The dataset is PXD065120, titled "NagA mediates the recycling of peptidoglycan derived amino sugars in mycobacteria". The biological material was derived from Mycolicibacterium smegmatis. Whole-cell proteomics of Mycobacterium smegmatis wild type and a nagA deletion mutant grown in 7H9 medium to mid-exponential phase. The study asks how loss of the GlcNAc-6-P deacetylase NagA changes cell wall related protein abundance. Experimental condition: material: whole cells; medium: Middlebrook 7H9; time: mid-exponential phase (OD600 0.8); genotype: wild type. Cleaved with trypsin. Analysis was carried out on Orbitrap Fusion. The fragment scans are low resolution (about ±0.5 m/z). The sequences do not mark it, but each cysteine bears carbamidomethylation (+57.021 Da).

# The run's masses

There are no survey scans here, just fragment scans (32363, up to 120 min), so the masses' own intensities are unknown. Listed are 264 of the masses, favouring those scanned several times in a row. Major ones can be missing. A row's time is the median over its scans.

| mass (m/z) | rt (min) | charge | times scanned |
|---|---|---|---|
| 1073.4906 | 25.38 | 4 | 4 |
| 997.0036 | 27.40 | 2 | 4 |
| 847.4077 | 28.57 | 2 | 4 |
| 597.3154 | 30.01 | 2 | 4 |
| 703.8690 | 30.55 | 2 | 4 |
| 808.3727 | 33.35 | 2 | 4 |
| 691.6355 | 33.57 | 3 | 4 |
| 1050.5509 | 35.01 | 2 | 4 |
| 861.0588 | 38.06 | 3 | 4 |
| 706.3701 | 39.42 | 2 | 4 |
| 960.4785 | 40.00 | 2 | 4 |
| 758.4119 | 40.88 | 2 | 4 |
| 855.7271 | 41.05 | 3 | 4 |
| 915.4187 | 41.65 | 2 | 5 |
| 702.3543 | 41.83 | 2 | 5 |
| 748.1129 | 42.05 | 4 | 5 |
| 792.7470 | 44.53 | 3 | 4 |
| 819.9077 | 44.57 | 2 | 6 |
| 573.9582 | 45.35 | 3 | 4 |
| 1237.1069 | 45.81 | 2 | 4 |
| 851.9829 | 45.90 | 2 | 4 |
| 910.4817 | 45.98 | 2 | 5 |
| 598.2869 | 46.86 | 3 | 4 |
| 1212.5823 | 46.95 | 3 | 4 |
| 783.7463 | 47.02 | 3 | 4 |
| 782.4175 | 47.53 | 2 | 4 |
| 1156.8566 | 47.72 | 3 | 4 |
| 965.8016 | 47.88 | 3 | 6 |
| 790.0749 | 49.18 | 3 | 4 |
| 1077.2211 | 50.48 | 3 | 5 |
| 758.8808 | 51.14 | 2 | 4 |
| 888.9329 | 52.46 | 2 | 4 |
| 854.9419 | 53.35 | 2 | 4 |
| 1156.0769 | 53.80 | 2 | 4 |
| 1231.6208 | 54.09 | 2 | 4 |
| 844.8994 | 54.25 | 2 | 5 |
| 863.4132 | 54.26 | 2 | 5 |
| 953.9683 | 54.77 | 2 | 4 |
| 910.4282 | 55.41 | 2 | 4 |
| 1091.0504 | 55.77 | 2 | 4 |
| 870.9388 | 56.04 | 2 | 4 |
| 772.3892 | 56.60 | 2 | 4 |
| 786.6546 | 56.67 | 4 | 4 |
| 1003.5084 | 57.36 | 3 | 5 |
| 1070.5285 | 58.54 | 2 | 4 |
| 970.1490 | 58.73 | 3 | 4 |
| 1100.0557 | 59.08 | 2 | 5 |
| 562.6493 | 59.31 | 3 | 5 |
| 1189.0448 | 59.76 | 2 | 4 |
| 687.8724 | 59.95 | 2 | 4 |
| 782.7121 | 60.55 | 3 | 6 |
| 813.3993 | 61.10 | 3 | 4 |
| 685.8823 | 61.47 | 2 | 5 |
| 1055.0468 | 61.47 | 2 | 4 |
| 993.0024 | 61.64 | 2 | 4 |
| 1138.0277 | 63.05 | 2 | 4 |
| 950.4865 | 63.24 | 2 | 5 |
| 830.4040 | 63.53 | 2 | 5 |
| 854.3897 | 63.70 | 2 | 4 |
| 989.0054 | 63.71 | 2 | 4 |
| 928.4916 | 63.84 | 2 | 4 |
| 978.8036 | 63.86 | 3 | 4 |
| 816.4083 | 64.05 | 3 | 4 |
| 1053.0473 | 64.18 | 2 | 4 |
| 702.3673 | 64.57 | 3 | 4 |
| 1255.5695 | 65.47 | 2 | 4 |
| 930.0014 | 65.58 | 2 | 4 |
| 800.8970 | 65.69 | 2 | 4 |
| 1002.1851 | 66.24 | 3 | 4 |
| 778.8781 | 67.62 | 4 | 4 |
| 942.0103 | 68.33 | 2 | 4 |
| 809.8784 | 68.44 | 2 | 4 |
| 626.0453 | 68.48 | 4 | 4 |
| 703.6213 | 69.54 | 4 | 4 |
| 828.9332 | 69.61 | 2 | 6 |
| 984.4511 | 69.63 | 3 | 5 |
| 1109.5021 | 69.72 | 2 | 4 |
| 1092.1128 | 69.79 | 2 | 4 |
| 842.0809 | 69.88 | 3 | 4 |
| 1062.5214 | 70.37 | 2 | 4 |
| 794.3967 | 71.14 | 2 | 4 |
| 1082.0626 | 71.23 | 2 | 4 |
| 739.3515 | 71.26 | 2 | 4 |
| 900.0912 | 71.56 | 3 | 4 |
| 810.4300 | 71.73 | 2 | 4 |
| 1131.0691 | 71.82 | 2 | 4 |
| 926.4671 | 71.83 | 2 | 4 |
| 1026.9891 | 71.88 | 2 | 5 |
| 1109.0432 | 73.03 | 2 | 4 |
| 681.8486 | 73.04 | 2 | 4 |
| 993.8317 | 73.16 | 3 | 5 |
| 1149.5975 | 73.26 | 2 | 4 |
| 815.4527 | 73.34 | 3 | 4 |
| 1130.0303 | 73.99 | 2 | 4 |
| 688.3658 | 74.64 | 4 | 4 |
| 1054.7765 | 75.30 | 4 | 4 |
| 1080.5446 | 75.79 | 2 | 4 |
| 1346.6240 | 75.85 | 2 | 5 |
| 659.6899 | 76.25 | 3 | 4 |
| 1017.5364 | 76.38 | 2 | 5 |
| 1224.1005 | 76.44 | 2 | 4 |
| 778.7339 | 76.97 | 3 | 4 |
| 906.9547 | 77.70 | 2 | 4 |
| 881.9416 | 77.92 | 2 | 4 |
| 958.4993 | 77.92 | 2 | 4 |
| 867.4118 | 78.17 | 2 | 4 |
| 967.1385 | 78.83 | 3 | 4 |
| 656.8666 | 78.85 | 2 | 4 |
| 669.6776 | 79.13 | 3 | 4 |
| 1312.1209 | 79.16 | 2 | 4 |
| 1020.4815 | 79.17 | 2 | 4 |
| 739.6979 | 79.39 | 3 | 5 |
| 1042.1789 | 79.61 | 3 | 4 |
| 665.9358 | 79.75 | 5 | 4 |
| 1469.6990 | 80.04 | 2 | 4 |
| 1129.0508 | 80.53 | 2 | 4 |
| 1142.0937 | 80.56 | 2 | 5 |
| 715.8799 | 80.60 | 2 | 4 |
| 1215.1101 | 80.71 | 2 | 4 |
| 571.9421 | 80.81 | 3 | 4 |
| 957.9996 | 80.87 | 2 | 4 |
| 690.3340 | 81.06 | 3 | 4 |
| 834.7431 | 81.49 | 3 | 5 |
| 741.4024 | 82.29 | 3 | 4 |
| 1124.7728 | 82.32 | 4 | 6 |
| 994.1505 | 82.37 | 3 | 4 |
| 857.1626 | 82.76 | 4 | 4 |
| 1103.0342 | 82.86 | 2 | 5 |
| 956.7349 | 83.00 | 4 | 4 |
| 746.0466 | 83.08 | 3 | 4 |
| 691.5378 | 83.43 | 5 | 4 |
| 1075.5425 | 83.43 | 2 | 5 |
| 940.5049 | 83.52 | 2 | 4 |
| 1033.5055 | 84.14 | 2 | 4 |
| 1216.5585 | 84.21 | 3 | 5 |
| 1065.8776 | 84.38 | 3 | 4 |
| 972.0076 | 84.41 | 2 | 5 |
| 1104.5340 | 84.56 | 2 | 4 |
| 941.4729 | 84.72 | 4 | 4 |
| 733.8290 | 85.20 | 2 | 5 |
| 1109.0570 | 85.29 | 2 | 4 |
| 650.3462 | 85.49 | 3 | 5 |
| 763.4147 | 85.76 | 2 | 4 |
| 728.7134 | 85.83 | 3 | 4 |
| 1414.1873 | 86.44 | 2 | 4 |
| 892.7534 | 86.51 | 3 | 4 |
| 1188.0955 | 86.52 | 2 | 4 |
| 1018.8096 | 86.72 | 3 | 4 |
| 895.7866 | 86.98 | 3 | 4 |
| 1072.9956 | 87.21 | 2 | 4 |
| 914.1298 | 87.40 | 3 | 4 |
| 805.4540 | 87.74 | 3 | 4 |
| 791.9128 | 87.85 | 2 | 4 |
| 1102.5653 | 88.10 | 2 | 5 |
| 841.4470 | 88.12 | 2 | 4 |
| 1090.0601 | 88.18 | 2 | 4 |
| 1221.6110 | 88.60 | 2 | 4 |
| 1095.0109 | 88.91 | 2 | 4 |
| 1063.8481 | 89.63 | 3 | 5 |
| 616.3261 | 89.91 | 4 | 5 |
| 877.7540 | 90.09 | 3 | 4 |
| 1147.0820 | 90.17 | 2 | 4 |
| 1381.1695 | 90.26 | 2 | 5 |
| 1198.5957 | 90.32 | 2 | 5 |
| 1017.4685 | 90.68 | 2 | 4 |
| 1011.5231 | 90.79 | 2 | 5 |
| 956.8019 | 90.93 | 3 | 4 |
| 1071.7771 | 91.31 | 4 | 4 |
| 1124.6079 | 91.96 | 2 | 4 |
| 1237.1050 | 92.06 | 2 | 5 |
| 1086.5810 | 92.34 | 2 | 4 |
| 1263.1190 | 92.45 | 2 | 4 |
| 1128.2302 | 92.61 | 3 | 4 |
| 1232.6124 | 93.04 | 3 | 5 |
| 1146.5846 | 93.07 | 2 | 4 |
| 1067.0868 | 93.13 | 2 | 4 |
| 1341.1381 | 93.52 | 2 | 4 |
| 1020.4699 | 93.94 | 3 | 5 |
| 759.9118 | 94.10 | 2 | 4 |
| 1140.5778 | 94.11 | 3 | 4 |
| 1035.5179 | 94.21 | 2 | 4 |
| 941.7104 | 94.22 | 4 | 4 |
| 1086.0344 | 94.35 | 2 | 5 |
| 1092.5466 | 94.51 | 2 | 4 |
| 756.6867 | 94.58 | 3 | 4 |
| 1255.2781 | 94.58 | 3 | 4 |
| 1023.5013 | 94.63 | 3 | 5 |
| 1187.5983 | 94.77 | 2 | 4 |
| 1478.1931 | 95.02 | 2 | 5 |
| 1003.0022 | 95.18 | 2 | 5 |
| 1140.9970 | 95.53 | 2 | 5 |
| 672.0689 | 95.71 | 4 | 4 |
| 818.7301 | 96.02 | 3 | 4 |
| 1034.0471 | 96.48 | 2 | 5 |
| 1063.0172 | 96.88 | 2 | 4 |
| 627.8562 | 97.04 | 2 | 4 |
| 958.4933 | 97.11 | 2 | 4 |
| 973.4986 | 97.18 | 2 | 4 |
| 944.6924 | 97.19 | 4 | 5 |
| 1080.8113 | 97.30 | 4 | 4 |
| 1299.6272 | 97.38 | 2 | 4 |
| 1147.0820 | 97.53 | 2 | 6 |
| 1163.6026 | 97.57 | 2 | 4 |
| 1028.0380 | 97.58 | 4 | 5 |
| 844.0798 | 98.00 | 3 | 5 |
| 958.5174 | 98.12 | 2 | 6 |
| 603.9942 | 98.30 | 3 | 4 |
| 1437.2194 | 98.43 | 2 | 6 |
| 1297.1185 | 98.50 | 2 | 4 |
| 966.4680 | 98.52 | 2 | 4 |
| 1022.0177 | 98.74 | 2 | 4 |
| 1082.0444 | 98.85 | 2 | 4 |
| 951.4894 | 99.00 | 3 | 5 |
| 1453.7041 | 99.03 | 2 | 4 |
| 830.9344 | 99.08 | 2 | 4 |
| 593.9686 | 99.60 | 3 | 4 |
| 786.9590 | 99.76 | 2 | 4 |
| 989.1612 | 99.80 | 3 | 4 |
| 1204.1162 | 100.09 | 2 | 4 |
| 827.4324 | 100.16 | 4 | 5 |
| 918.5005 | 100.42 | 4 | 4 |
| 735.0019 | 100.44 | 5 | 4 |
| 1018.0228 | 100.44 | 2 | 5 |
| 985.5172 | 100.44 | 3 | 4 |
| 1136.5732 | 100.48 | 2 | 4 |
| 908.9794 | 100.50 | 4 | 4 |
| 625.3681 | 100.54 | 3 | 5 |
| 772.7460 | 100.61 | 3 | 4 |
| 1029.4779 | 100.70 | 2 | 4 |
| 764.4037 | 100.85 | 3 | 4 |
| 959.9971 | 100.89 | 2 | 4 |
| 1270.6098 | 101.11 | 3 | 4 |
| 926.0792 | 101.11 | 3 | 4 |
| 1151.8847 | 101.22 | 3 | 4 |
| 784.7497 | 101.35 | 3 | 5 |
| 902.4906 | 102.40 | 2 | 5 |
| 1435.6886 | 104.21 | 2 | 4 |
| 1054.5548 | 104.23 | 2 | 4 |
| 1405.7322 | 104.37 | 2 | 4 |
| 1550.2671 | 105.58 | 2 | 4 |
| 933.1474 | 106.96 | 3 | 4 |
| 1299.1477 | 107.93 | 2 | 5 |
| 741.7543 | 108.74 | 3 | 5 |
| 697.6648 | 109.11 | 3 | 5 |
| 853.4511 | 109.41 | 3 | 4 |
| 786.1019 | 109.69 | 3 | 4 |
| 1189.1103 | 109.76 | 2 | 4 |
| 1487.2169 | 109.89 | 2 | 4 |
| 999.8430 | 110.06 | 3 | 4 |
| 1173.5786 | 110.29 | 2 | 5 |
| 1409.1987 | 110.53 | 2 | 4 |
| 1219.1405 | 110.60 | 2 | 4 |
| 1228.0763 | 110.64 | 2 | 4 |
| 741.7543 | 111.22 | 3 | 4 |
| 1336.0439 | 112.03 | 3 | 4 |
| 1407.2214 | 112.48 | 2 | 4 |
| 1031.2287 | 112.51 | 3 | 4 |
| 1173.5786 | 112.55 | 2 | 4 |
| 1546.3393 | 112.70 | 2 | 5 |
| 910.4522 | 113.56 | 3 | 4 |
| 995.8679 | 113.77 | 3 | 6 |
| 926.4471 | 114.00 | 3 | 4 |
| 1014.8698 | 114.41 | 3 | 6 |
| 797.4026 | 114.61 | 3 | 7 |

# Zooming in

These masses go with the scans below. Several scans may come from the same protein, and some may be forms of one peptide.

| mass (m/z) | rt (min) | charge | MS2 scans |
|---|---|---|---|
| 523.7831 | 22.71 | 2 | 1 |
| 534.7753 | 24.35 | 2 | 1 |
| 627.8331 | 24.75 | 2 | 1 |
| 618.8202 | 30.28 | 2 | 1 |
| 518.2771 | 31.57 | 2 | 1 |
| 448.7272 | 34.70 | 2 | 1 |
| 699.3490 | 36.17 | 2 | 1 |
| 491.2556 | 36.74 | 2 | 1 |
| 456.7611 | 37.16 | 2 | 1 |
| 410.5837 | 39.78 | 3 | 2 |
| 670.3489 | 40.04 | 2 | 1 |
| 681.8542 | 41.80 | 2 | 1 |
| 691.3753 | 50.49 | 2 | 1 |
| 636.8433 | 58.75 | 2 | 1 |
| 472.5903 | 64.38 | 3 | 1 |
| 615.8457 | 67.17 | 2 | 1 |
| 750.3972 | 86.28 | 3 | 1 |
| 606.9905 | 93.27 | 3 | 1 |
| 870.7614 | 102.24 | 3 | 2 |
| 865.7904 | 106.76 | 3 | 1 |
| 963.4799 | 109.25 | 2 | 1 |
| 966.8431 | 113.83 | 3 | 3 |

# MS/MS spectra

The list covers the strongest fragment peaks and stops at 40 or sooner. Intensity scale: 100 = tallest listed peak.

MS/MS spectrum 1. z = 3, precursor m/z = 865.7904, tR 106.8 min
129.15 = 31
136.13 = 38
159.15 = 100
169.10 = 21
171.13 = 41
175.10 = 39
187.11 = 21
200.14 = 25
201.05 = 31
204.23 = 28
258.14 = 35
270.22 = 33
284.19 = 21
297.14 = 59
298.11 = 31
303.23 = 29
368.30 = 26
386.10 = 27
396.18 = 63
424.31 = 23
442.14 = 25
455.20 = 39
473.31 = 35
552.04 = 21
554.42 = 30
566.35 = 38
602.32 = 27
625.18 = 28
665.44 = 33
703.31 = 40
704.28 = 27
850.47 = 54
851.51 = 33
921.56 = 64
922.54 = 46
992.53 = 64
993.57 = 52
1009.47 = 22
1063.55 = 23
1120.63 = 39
Rank 1: VAVPAQVPELDVAWQAAFTEAVQR - 0.99
From: Allophanate hydrolase (atzF, A0QUF4)
Matched peaks: 159.15 -> Imm-W | 171.13 -> b2 | 175.10 -> y1 | 270.22 -> b3 | 303.23 -> y2 | 455.20 -> y4-H2O | 473.31 -> y4 | 566.35 -> b6 | 602.32 -> y5 | 665.44 -> b7 | 703.31 -> y6 | 850.47 -> y7 | 851.51 -> y7+i | 921.56 -> y8 | 922.54 -> y8+i | 992.53 -> y9 | 993.57 -> y9+i | 1120.63 -> y10

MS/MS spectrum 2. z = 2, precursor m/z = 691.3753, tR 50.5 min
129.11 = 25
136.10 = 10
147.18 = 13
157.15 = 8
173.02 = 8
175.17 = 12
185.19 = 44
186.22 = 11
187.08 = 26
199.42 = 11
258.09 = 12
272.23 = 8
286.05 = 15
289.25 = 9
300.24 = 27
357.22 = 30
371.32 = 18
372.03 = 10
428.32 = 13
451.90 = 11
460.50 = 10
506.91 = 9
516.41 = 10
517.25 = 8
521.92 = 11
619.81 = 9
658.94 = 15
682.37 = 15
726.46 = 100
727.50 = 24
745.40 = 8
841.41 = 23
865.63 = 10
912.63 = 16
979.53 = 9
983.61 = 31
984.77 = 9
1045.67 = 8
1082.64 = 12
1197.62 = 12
Rank 1: IADVAADPIGVNAR - 0.99
From: Allophanate hydrolase (atzF, A0QUF4)
Matched peaks: 157.15 -> a2 or y1-H2O | 175.17 -> y1 | 185.19 -> b2 | 272.23 -> a3 | 300.24 -> b3 | 371.32 -> a4 | 516.41 -> y5 | 682.37 -> precursor-H2O(2+) | 726.46 -> y7 | 727.50 -> y7+i | 841.41 -> y8 | 912.63 -> y9 | 983.61 -> y10 | 984.77 -> y10+i | 1082.64 -> y11 | 1197.62 -> y12

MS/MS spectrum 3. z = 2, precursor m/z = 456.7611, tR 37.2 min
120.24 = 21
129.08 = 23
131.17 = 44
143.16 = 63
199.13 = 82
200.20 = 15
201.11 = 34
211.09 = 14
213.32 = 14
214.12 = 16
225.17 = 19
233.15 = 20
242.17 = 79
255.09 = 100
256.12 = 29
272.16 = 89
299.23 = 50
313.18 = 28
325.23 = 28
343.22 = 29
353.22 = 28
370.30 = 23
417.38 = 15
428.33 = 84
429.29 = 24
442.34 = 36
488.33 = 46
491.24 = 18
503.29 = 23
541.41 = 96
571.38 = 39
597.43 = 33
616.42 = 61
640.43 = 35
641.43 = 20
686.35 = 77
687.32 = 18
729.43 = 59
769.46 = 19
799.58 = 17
Rank 1: LLDEVAPR - 0.99
From: DUF3830 domain-containing protein (MSMEG_2498, A0QV99)
Matched peaks: 199.13 -> a2 | 272.16 -> y2 | 325.23 -> y3-H2O | 343.22 -> y3 | 442.34 -> y4 | 571.38 -> y5 | 686.35 -> y6 | 687.32 -> y6+i | 799.58 -> y7

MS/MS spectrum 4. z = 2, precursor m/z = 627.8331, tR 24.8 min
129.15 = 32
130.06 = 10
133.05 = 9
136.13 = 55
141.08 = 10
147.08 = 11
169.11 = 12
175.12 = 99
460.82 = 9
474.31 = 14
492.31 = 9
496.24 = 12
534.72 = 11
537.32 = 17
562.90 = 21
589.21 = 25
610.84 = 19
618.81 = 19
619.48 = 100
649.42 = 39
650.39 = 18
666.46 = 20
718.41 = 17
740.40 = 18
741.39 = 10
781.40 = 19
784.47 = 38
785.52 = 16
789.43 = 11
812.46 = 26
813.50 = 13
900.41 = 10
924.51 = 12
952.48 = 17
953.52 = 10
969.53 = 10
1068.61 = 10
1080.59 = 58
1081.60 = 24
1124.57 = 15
Rank 1: IGFRDEAYKR - 0.99
From: Signal peptide peptidase SppA, 67K type (sppA, A0QSH0)
Matched peaks: 136.13 -> Imm-Y | 175.12 -> y1 | 474.31 -> b4 | 537.32 -> y4 | 589.21 -> b5 | 618.81 -> precursor-H2O(2+) | 666.46 -> y5 | 718.41 -> b6 | 781.40 -> y6 | 789.43 -> b7 | 924.51 -> a8 | 952.48 -> b8 | 953.52 -> b8+i | 1080.59 -> b9 | 1081.60 -> b9+i | 1124.57 -> y9-NH3

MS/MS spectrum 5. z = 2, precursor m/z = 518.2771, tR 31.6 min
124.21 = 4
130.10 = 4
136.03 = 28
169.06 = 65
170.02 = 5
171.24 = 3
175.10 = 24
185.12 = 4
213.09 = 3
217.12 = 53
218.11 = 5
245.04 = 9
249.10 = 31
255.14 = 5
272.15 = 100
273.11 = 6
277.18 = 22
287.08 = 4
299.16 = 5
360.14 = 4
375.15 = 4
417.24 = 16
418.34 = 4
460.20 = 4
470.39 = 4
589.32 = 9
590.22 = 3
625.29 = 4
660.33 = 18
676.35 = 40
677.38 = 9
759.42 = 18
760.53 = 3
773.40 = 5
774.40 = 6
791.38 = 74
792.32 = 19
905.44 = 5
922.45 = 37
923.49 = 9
Rank 1: LYVATTDPR - 0.99
From: Seven-bladed beta-propeller protein MSMEG_5308 (MSMEG_5308, A0R316)
Matched peaks: 136.03 -> Imm-Y | 175.10 -> y1 | 245.04 -> y4(2+) | 249.10 -> a2 | 255.14 -> y2-NH3 | 272.15 -> y2 | 277.18 -> b2 | 589.32 -> y5 | 590.22 -> y5+i | 660.33 -> y6 | 759.42 -> y7 | 760.53 -> y7+i | 905.44 -> y8-NH3 | 922.45 -> y8 | 923.49 -> y8+i

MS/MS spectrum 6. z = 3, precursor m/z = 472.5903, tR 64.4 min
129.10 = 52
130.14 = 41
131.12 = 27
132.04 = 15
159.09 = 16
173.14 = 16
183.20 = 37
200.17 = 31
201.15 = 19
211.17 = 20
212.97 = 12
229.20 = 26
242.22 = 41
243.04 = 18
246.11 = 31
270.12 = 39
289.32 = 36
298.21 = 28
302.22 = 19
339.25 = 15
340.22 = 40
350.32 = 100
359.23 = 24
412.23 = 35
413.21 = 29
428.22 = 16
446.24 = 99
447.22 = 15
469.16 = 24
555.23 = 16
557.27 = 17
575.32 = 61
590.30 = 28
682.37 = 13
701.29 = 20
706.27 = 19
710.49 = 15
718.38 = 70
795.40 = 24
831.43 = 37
Rank 1: KLPIEEMESLAR - 0.99
From: Signal peptide peptidase SppA, 67K type (sppA, A0QSH0)
Matched peaks: 229.20 -> y2-NH3 | 242.22 -> b2 | 246.11 -> y2 | 339.25 -> b3 | 359.23 -> y3 | 412.23 -> b7-H2O(2+) | 428.22 -> y4-H2O | 446.24 -> y4 | 447.22 -> y4+i | 557.27 -> y5-H2O | 575.32 -> y5 | 706.27 -> y6 | 710.49 -> b6

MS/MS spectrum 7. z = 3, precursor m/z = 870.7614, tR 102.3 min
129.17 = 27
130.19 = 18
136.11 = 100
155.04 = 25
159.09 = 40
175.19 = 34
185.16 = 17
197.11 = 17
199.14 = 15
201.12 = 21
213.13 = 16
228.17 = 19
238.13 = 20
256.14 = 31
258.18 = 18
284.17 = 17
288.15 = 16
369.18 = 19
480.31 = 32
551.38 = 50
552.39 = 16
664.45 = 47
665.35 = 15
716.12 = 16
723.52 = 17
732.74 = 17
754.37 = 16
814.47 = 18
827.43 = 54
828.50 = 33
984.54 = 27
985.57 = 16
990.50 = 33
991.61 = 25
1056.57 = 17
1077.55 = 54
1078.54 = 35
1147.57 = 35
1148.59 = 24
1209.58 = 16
Rank 1: KPTVAWAETYPGTMSYYLASAFR - 0.99
From: Signal peptide peptidase SppA, 67K type (sppA, A0QSH0)
Matched peaks: 136.11 -> Imm-Y | 159.09 -> Imm-W | 175.19 -> y1 | 197.11 -> y3(2+) | 480.31 -> y4 | 551.38 -> y5 | 552.39 -> y5+i | 664.45 -> y6 | 665.35 -> y6+i | 723.52 -> y13-H2O(2+) | 732.74 -> y13(2+) | 754.37 -> b7 | 827.43 -> y7 | 828.50 -> y7+i | 984.54 -> b9 | 985.57 -> b9+i | 990.50 -> y8 | 991.61 -> y8+i | 1077.55 -> y9 | 1078.54 -> y9+i | 1147.57 -> b10 | 1148.59 -> b10+i | 1209.58 -> b22-H2O(2+)

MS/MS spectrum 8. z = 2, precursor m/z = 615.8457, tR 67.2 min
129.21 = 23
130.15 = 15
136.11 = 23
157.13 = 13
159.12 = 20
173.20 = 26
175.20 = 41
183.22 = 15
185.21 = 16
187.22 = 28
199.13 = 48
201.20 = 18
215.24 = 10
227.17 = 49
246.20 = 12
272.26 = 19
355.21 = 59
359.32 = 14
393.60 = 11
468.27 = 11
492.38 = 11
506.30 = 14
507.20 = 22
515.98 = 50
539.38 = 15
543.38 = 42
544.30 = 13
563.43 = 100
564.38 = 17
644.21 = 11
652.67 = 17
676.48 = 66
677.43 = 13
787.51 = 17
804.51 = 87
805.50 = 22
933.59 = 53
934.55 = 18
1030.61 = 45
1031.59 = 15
Rank 1: LSPEQIGFIAR - 0.99
From: Long-chain-fatty-acid--CoA ligase FadD13 (fadD14, I7FJU1)
Matched peaks: 157.13 -> y1-H2O | 173.20 -> a2 | 175.20 -> y1 | 183.22 -> b2-H2O | 201.20 -> b2 | 246.20 -> y2 | 359.32 -> y3 | 506.30 -> y4 | 515.98 -> y9(2+) | 563.43 -> y5 | 564.38 -> y5+i | 676.48 -> y6 | 677.43 -> y6+i | 787.51 -> y7-NH3 | 804.51 -> y7 | 805.50 -> y7+i | 933.59 -> y8 | 934.55 -> y8+i | 1030.61 -> y9 | 1031.59 -> y9+i

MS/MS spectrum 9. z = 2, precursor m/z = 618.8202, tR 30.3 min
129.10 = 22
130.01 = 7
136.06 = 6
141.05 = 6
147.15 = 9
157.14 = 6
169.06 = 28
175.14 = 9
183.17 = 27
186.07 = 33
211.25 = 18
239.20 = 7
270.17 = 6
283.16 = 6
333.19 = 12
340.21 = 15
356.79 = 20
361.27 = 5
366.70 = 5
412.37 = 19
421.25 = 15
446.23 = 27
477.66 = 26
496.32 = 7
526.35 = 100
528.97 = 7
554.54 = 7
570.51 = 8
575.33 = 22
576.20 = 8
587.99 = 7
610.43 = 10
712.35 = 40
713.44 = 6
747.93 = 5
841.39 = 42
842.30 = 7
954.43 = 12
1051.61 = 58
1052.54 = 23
Rank 1: GQPLEHELTGR - 0.99
From: Allophanate hydrolase (atzF, A0QUF4)
Matched peaks: 157.14 -> y1-H2O | 169.06 -> b2-NH3 | 175.14 -> y1 | 186.07 -> b2 | 283.16 -> b3 | 333.19 -> y3 | 356.79 -> y6(2+) | 412.37 -> y7-H2O(2+) | 421.25 -> y7(2+) | 446.23 -> y4 | 477.66 -> y8(2+) | 526.35 -> y9(2+) | 575.33 -> y5 | 576.20 -> y5+i | 712.35 -> y6 | 713.44 -> y6+i | 841.39 -> y7 | 842.30 -> y7+i | 954.43 -> y8 | 1051.61 -> y9 | 1052.54 -> y9+i

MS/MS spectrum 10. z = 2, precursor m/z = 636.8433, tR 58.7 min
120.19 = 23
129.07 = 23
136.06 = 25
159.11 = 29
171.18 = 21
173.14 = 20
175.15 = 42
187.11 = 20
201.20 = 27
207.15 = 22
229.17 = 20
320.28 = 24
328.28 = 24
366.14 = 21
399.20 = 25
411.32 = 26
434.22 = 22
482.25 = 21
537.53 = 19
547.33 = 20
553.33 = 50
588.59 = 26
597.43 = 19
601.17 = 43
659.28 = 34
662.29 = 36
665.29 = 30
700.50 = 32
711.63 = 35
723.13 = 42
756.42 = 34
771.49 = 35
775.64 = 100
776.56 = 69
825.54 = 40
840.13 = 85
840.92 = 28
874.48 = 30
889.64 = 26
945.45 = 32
Rank 1: IDVAVIDTAAER - 0.99
From: Seven-bladed beta-propeller protein MSMEG_5308 (MSMEG_5308, A0R316)
Matched peaks: 175.15 -> y1 | 201.20 -> a2 | 229.17 -> b2 | 328.28 -> b3 | 399.20 -> b4 | 547.33 -> y5 | 662.29 -> y6 | 874.48 -> y8 | 945.45 -> y9

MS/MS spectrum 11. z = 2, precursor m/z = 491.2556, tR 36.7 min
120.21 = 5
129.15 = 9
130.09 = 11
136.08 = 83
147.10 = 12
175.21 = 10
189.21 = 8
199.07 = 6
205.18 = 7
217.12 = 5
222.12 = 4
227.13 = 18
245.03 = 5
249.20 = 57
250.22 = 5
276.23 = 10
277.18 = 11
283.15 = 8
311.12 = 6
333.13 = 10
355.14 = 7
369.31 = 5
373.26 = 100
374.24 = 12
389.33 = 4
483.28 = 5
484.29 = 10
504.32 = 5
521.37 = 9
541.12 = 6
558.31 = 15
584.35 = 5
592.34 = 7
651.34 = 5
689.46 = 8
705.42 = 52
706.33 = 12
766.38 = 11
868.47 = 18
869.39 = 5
Rank 1: IYFGQPEK - 0.99
From: Oligoribonuclease (orn, A0R1E6)
Matched peaks: 120.21 -> Imm-F | 129.15 -> y1-H2O | 130.09 -> y1-NH3 | 136.08 -> Imm-Y | 147.10 -> y1 | 249.20 -> a2 | 276.23 -> y2 | 277.18 -> b2 | 355.14 -> y3-H2O | 373.26 -> y3 | 374.24 -> y3+i | 483.28 -> y4-H2O | 484.29 -> y4-NH3 | 558.31 -> y5 | 592.34 -> b5-NH3 | 689.46 -> b6-NH3 | 705.42 -> y6 | 868.47 -> y7 | 869.39 -> y7+i

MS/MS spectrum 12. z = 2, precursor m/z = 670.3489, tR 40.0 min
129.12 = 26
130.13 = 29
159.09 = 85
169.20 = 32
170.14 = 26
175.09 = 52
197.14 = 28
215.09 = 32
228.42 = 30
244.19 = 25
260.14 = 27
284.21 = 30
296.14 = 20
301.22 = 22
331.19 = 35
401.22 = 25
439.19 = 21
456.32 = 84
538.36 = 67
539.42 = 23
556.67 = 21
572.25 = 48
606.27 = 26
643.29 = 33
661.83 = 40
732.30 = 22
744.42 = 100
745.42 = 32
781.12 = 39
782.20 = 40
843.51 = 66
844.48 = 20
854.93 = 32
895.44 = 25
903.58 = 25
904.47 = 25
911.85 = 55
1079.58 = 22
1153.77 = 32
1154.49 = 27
Rank 1: WGGPVVTAPHYR - 0.99
From: Allophanate hydrolase (atzF, A0QUF4)
Matched peaks: 175.09 -> y1 | 244.19 -> b2 | 301.22 -> b3 | 572.25 -> y4 | 643.29 -> y5 | 744.42 -> y6 | 745.42 -> y6+i | 843.51 -> y7 | 844.48 -> y7+i | 1079.58 -> y10-NH3 | 1153.77 -> y11

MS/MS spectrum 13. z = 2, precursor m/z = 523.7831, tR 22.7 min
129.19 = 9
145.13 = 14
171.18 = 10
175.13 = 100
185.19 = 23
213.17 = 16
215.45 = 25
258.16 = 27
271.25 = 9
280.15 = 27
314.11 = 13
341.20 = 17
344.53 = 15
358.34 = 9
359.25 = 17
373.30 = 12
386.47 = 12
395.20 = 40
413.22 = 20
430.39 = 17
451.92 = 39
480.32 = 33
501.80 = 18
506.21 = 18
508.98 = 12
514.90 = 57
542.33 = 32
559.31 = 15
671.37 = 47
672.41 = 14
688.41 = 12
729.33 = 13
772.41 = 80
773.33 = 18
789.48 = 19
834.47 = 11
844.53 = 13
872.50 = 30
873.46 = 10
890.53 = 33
Rank 1: SGLTEEVRR - 0.99
From: Oligoribonuclease (orn, A0R1E6)
Matched peaks: 145.13 -> b2 | 175.13 -> y1 | 258.16 -> b3 | 280.15 -> y4(2+) | 341.20 -> b4-H2O | 359.25 -> b4 | 395.20 -> y6(2+) | 413.22 -> y3-NH3 | 430.39 -> y3 | 451.92 -> y7(2+) | 480.32 -> y8(2+) | 514.90 -> precursor-H2O(2+) | 542.33 -> y4-NH3 | 559.31 -> y4 | 671.37 -> y5-NH3 | 672.41 -> y5-NH3+i | 688.41 -> y5 | 772.41 -> y6-NH3 | 773.33 -> y6-NH3+i | 789.48 -> y6 | 844.53 -> a8 | 872.50 -> b8 | 873.46 -> b8+i

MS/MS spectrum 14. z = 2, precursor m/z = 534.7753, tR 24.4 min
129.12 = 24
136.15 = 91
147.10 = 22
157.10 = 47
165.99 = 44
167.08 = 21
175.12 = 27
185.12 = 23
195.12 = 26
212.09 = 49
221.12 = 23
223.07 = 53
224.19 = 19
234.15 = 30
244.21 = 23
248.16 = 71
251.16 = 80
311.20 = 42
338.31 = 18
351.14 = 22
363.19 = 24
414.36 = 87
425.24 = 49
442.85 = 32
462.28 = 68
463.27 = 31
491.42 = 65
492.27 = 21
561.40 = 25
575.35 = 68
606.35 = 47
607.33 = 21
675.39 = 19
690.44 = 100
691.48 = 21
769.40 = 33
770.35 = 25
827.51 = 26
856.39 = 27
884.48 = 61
Rank 1: SPGHDISSLR - 0.99
From: Long-chain-fatty-acid--CoA ligase FadD13 (fadD14, I7FJU1)
Matched peaks: 157.10 -> a2 | 175.12 -> y1 | 185.12 -> b2 | 351.14 -> a4 | 414.36 -> y7(2+) | 442.85 -> y8(2+) | 462.28 -> y4 | 491.42 -> y9(2+) | 575.35 -> y5 | 607.33 -> b6 | 690.44 -> y6 | 691.48 -> y6+i | 827.51 -> y7 | 884.48 -> y8

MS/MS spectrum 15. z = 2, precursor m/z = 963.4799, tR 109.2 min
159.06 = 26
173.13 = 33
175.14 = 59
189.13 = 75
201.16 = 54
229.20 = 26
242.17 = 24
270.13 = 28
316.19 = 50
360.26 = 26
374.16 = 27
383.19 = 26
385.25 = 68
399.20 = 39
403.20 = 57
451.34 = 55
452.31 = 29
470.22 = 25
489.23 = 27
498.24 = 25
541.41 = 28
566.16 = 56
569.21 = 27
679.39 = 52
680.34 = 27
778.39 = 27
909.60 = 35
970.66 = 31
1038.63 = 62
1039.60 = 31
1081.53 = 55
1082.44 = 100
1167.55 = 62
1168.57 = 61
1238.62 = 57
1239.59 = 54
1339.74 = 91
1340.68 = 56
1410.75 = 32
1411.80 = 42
Rank 1: STVDLATAEEMVLDYIR - 0.99
From: Oligoribonuclease (orn, A0R1E6)
Matched peaks: 175.14 -> y1 | 189.13 -> b2 | 270.13 -> b3-H2O | 385.25 -> b4-H2O | 403.20 -> b4 | 451.34 -> y3 | 498.24 -> b5-H2O | 566.16 -> y4 | 569.21 -> b6-H2O | 679.39 -> y5 | 680.34 -> y5+i | 778.39 -> y6 | 909.60 -> y7 | 1038.63 -> y8 | 1039.60 -> y8+i | 1167.55 -> y9 | 1238.62 -> y10 | 1239.59 -> y10+i | 1339.74 -> y11 | 1340.68 -> y11+i | 1410.75 -> y12

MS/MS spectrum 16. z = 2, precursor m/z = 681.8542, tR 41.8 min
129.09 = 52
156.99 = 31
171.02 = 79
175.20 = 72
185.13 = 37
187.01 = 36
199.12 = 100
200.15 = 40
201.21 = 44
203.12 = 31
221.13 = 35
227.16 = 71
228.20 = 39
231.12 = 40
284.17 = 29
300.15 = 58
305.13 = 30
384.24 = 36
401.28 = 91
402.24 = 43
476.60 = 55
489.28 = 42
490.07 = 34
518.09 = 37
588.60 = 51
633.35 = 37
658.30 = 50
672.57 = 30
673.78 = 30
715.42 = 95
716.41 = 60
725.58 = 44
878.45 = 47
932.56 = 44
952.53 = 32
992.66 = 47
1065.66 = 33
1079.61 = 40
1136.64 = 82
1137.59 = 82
Rank 1: ILGSNYGSAVPER - 0.99
From: Alcohol dehydrogenase (MSMEI_1106, I7G4V7)
Matched peaks: 175.20 -> y1 | 199.12 -> a2 | 227.16 -> b2 | 284.17 -> b3 | 401.28 -> y3 | 658.30 -> y6 | 672.57 -> precursor-H2O(2+) | 715.42 -> y7 | 878.45 -> y8 | 992.66 -> y9 | 1079.61 -> y10 | 1136.64 -> y11

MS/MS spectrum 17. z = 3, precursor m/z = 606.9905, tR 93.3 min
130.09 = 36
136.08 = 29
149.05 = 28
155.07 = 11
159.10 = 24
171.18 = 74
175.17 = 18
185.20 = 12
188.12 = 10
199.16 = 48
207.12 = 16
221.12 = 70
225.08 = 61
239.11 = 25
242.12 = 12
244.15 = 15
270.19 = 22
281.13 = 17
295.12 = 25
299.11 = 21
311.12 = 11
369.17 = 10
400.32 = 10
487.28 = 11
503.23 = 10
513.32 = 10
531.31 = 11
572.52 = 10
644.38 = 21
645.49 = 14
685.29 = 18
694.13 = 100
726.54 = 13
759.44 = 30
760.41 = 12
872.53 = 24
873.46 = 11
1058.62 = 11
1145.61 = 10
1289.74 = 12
Rank 1: VVAYPGSSWLDMLRPK - 0.99
From: Signal peptide peptidase SppA, 67K type (sppA, A0QSH0)
Matched peaks: 130.09 -> y1-NH3 | 136.08 -> Imm-Y | 159.10 -> Imm-W | 171.18 -> a2 | 199.16 -> b2 | 242.12 -> a3 | 244.15 -> y2 | 270.19 -> b3 | 400.32 -> y3 | 513.32 -> y4 | 644.38 -> y5 | 694.13 -> y12(2+) | 759.44 -> y6 | 760.41 -> y6+i | 872.53 -> y7 | 873.46 -> y7+i | 1058.62 -> y8 | 1145.61 -> y9 | 1289.74 -> y11

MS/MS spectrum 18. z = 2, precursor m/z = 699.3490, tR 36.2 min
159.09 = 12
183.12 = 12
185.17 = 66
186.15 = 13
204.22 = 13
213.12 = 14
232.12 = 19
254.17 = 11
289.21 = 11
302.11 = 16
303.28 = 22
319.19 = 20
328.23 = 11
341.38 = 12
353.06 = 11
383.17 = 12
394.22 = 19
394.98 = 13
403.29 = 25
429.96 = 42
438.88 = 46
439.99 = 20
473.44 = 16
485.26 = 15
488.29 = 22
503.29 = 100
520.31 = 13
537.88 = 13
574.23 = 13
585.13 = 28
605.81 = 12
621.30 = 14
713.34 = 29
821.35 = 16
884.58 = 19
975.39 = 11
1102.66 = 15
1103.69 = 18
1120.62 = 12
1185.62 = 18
Rank 1: IVDDAGNPLPSDGK - 0.99
From: Long-chain-fatty-acid--CoA ligase FadD13 (fadD14, I7FJU1)
Matched peaks: 185.17 -> a2 | 204.22 -> y2 | 213.12 -> b2 | 302.11 -> y3-NH3 | 319.19 -> y3 | 328.23 -> b3 | 485.26 -> y5-H2O | 503.29 -> y5 | 713.34 -> y7 | 884.58 -> y9 | 975.39 -> b10-NH3 | 1185.62 -> y12

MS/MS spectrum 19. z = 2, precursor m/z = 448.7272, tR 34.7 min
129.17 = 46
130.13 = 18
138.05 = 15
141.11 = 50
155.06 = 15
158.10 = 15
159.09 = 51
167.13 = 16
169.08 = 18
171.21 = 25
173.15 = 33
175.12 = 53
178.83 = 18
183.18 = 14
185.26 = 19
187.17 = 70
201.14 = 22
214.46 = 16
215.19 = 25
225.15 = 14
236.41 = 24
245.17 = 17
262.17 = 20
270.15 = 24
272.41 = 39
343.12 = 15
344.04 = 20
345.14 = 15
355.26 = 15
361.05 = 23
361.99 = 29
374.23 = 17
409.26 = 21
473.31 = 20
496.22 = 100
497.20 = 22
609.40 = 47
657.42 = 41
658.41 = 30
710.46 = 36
Rank 1: GETLSFSR - 0.99
From: DUF3830 domain-containing protein (MSMEG_2498, A0QV99)
Matched peaks: 158.10 -> y1-NH3 | 159.09 -> a2 | 169.08 -> b2-H2O | 175.12 -> y1 | 187.17 -> b2 | 245.17 -> y2-NH3 | 262.17 -> y2 | 270.15 -> b3-H2O | 409.26 -> y3 | 496.22 -> y4 | 497.20 -> y4+i | 609.40 -> y5 | 710.46 -> y6

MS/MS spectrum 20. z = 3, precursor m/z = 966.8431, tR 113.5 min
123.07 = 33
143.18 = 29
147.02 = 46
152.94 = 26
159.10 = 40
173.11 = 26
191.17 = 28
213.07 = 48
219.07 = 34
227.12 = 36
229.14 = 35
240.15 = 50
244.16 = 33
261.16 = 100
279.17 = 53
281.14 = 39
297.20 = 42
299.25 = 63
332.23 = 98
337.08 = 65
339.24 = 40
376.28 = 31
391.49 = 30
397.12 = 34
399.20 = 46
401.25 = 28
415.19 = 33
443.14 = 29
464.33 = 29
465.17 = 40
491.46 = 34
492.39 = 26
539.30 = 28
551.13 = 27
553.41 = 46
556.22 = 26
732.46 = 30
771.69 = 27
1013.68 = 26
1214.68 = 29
Rank 1: FLAVPAAASWAEAATEVTEIAVFGAHLR - 0.90
From: Allophanate hydrolase (atzF, A0QUF4)
Matched peaks: 159.10 -> Imm-W | 261.16 -> b2 | 332.23 -> b3 | 553.41 -> y5 | 771.69 -> y14(2+) | 1214.68 -> b12

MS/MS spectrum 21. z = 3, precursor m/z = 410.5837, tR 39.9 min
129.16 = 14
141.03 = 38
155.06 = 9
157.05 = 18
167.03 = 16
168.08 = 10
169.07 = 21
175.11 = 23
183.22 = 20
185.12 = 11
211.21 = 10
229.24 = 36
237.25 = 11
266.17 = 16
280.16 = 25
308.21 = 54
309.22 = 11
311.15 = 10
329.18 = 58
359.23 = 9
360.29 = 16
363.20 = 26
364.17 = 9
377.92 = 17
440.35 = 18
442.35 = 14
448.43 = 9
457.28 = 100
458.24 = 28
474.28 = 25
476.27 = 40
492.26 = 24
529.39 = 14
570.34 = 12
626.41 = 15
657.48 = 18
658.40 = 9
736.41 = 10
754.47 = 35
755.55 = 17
Rank 1: PAPPLPSLPGRK - 0.99
From: Signal peptide peptidase SppA, 67K type (sppA, A0QSH0)
Matched peaks: 141.03 -> a2 | 169.07 -> b2 | 229.24 -> y4(2+) | 266.17 -> b3 | 329.18 -> y6(2+) | 360.29 -> y3 | 363.20 -> b4 | 364.17 -> b4+i | 377.92 -> y7(2+) | 457.28 -> y4 | 476.27 -> b5 | 570.34 -> y5 | 657.48 -> y6 | 658.40 -> y6+i | 736.41 -> y7-H2O | 754.47 -> y7 | 755.55 -> y7+i

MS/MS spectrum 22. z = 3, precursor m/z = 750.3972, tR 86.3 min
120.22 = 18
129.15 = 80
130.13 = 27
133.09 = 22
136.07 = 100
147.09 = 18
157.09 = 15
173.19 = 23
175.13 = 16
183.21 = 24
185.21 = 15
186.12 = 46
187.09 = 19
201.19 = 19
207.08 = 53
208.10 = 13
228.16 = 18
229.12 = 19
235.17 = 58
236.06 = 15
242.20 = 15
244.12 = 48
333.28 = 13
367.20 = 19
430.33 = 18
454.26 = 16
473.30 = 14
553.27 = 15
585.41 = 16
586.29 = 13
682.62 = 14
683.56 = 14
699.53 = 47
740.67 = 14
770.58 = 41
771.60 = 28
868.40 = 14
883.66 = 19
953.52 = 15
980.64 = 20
Rank 1: DQVEADHASATSGPLAGLVLAVK - 0.90
From: Allophanate hydrolase (atzF, A0QUF4)
Matched peaks: 129.15 -> y1-H2O | 147.09 -> y1 | 228.16 -> y2-H2O | 244.12 -> b2 | 430.33 -> y4 | 454.26 -> b4-H2O | 683.56 -> y15-H2O(2+) or b14(2+) | 699.53 -> y7 | 740.67 -> b15(2+) | 770.58 -> y8 | 883.66 -> y9 | 980.64 -> y10

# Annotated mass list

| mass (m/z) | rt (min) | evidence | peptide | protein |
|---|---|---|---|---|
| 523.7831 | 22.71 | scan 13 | SGLTEEVRR | orn |
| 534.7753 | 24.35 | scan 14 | SPGHDISSLR | fadD14 |
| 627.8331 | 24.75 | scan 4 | IGFRDEAYKR | sppA |
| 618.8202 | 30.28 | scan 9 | GQPLEHELTGR | atzF |
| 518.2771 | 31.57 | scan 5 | LYVATTDPR | MSMEG_5308 |
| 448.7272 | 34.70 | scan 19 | GETLSFSR | DUF3830 domain-containing protein (A0QV99) |
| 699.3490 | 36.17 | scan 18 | IVDDAGNPLPSDGK | fadD14 |
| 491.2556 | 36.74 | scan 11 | IYFGQPEK | orn |
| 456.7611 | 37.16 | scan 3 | LLDEVAPR | DUF3830 domain-containing protein (A0QV99) |
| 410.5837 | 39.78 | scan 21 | PAPPLPSLPGRK | sppA |
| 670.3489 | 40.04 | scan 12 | WGGPVVTAPHYR | atzF |
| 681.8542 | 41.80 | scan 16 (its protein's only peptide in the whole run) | ILGSNYGSAVPER | Alcohol dehydrogenase (I7G4V7) (rests on one peptide) |
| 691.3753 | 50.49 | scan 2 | IADVAADPIGVNAR | atzF |
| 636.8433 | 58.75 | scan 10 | IDVAVIDTAAER | MSMEG_5308 |
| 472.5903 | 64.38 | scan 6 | KLPIEEMESLAR | sppA |
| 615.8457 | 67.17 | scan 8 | LSPEQIGFIAR | fadD14 |
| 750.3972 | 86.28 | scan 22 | DQVEADHASATSGPLAGLVLAVK | atzF |
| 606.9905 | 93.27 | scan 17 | VVAYPGSSWLDMLRPK | sppA |
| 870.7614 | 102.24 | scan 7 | KPTVAWAETYPGTMSYYLASAFR | sppA |
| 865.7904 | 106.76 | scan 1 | VAVPAQVPELDVAWQAAFTEAVQR | atzF |
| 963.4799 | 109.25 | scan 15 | STVDLATAEEMVLDYIR | orn |
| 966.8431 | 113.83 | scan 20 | FLAVPAAASWAEAATEVTEIAVFGAHLR | atzF |

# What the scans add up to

- Scans 1, 2, 9, 12, 20 and 22: 6 peptides of Allophanate hydrolase (atzF, A0QUF4). These scans cover residues 28-50, 223-246, 349-362, 412-450 and 454-465 of its 556 residues.
- Scans 3 and 19: 2 peptides of DUF3830 domain-containing protein (MSMEG_2498, A0QV99). These scans cover residues 20-27 and 157-164 of its 166 residues.
- Scans 4, 6, 7, 17 and 21: 5 peptides of Signal peptide peptidase SppA, 67K type (sppA, A0QSH0). These scans cover residues 111-133, 243-252, 287-298, 480-491 and 533-548 of its 594 residues.
- Scans 5 and 10: 2 peptides of Seven-bladed beta-propeller protein MSMEG_5308 (MSMEG_5308, A0R316). These scans cover residues 159-170 and 196-204 of its 368 residues.
- Scans 8, 14 and 18: 3 peptides of Long-chain-fatty-acid--CoA ligase FadD13 (fadD14, I7FJU1). These scans cover residues 98-108, 290-299 and 369-382 of its 542 residues.
- Scans 11, 13 and 15: 3 peptides of Oligoribonuclease (orn, A0R1E6). These scans cover residues 73-98 and 153-160 of its 216 residues.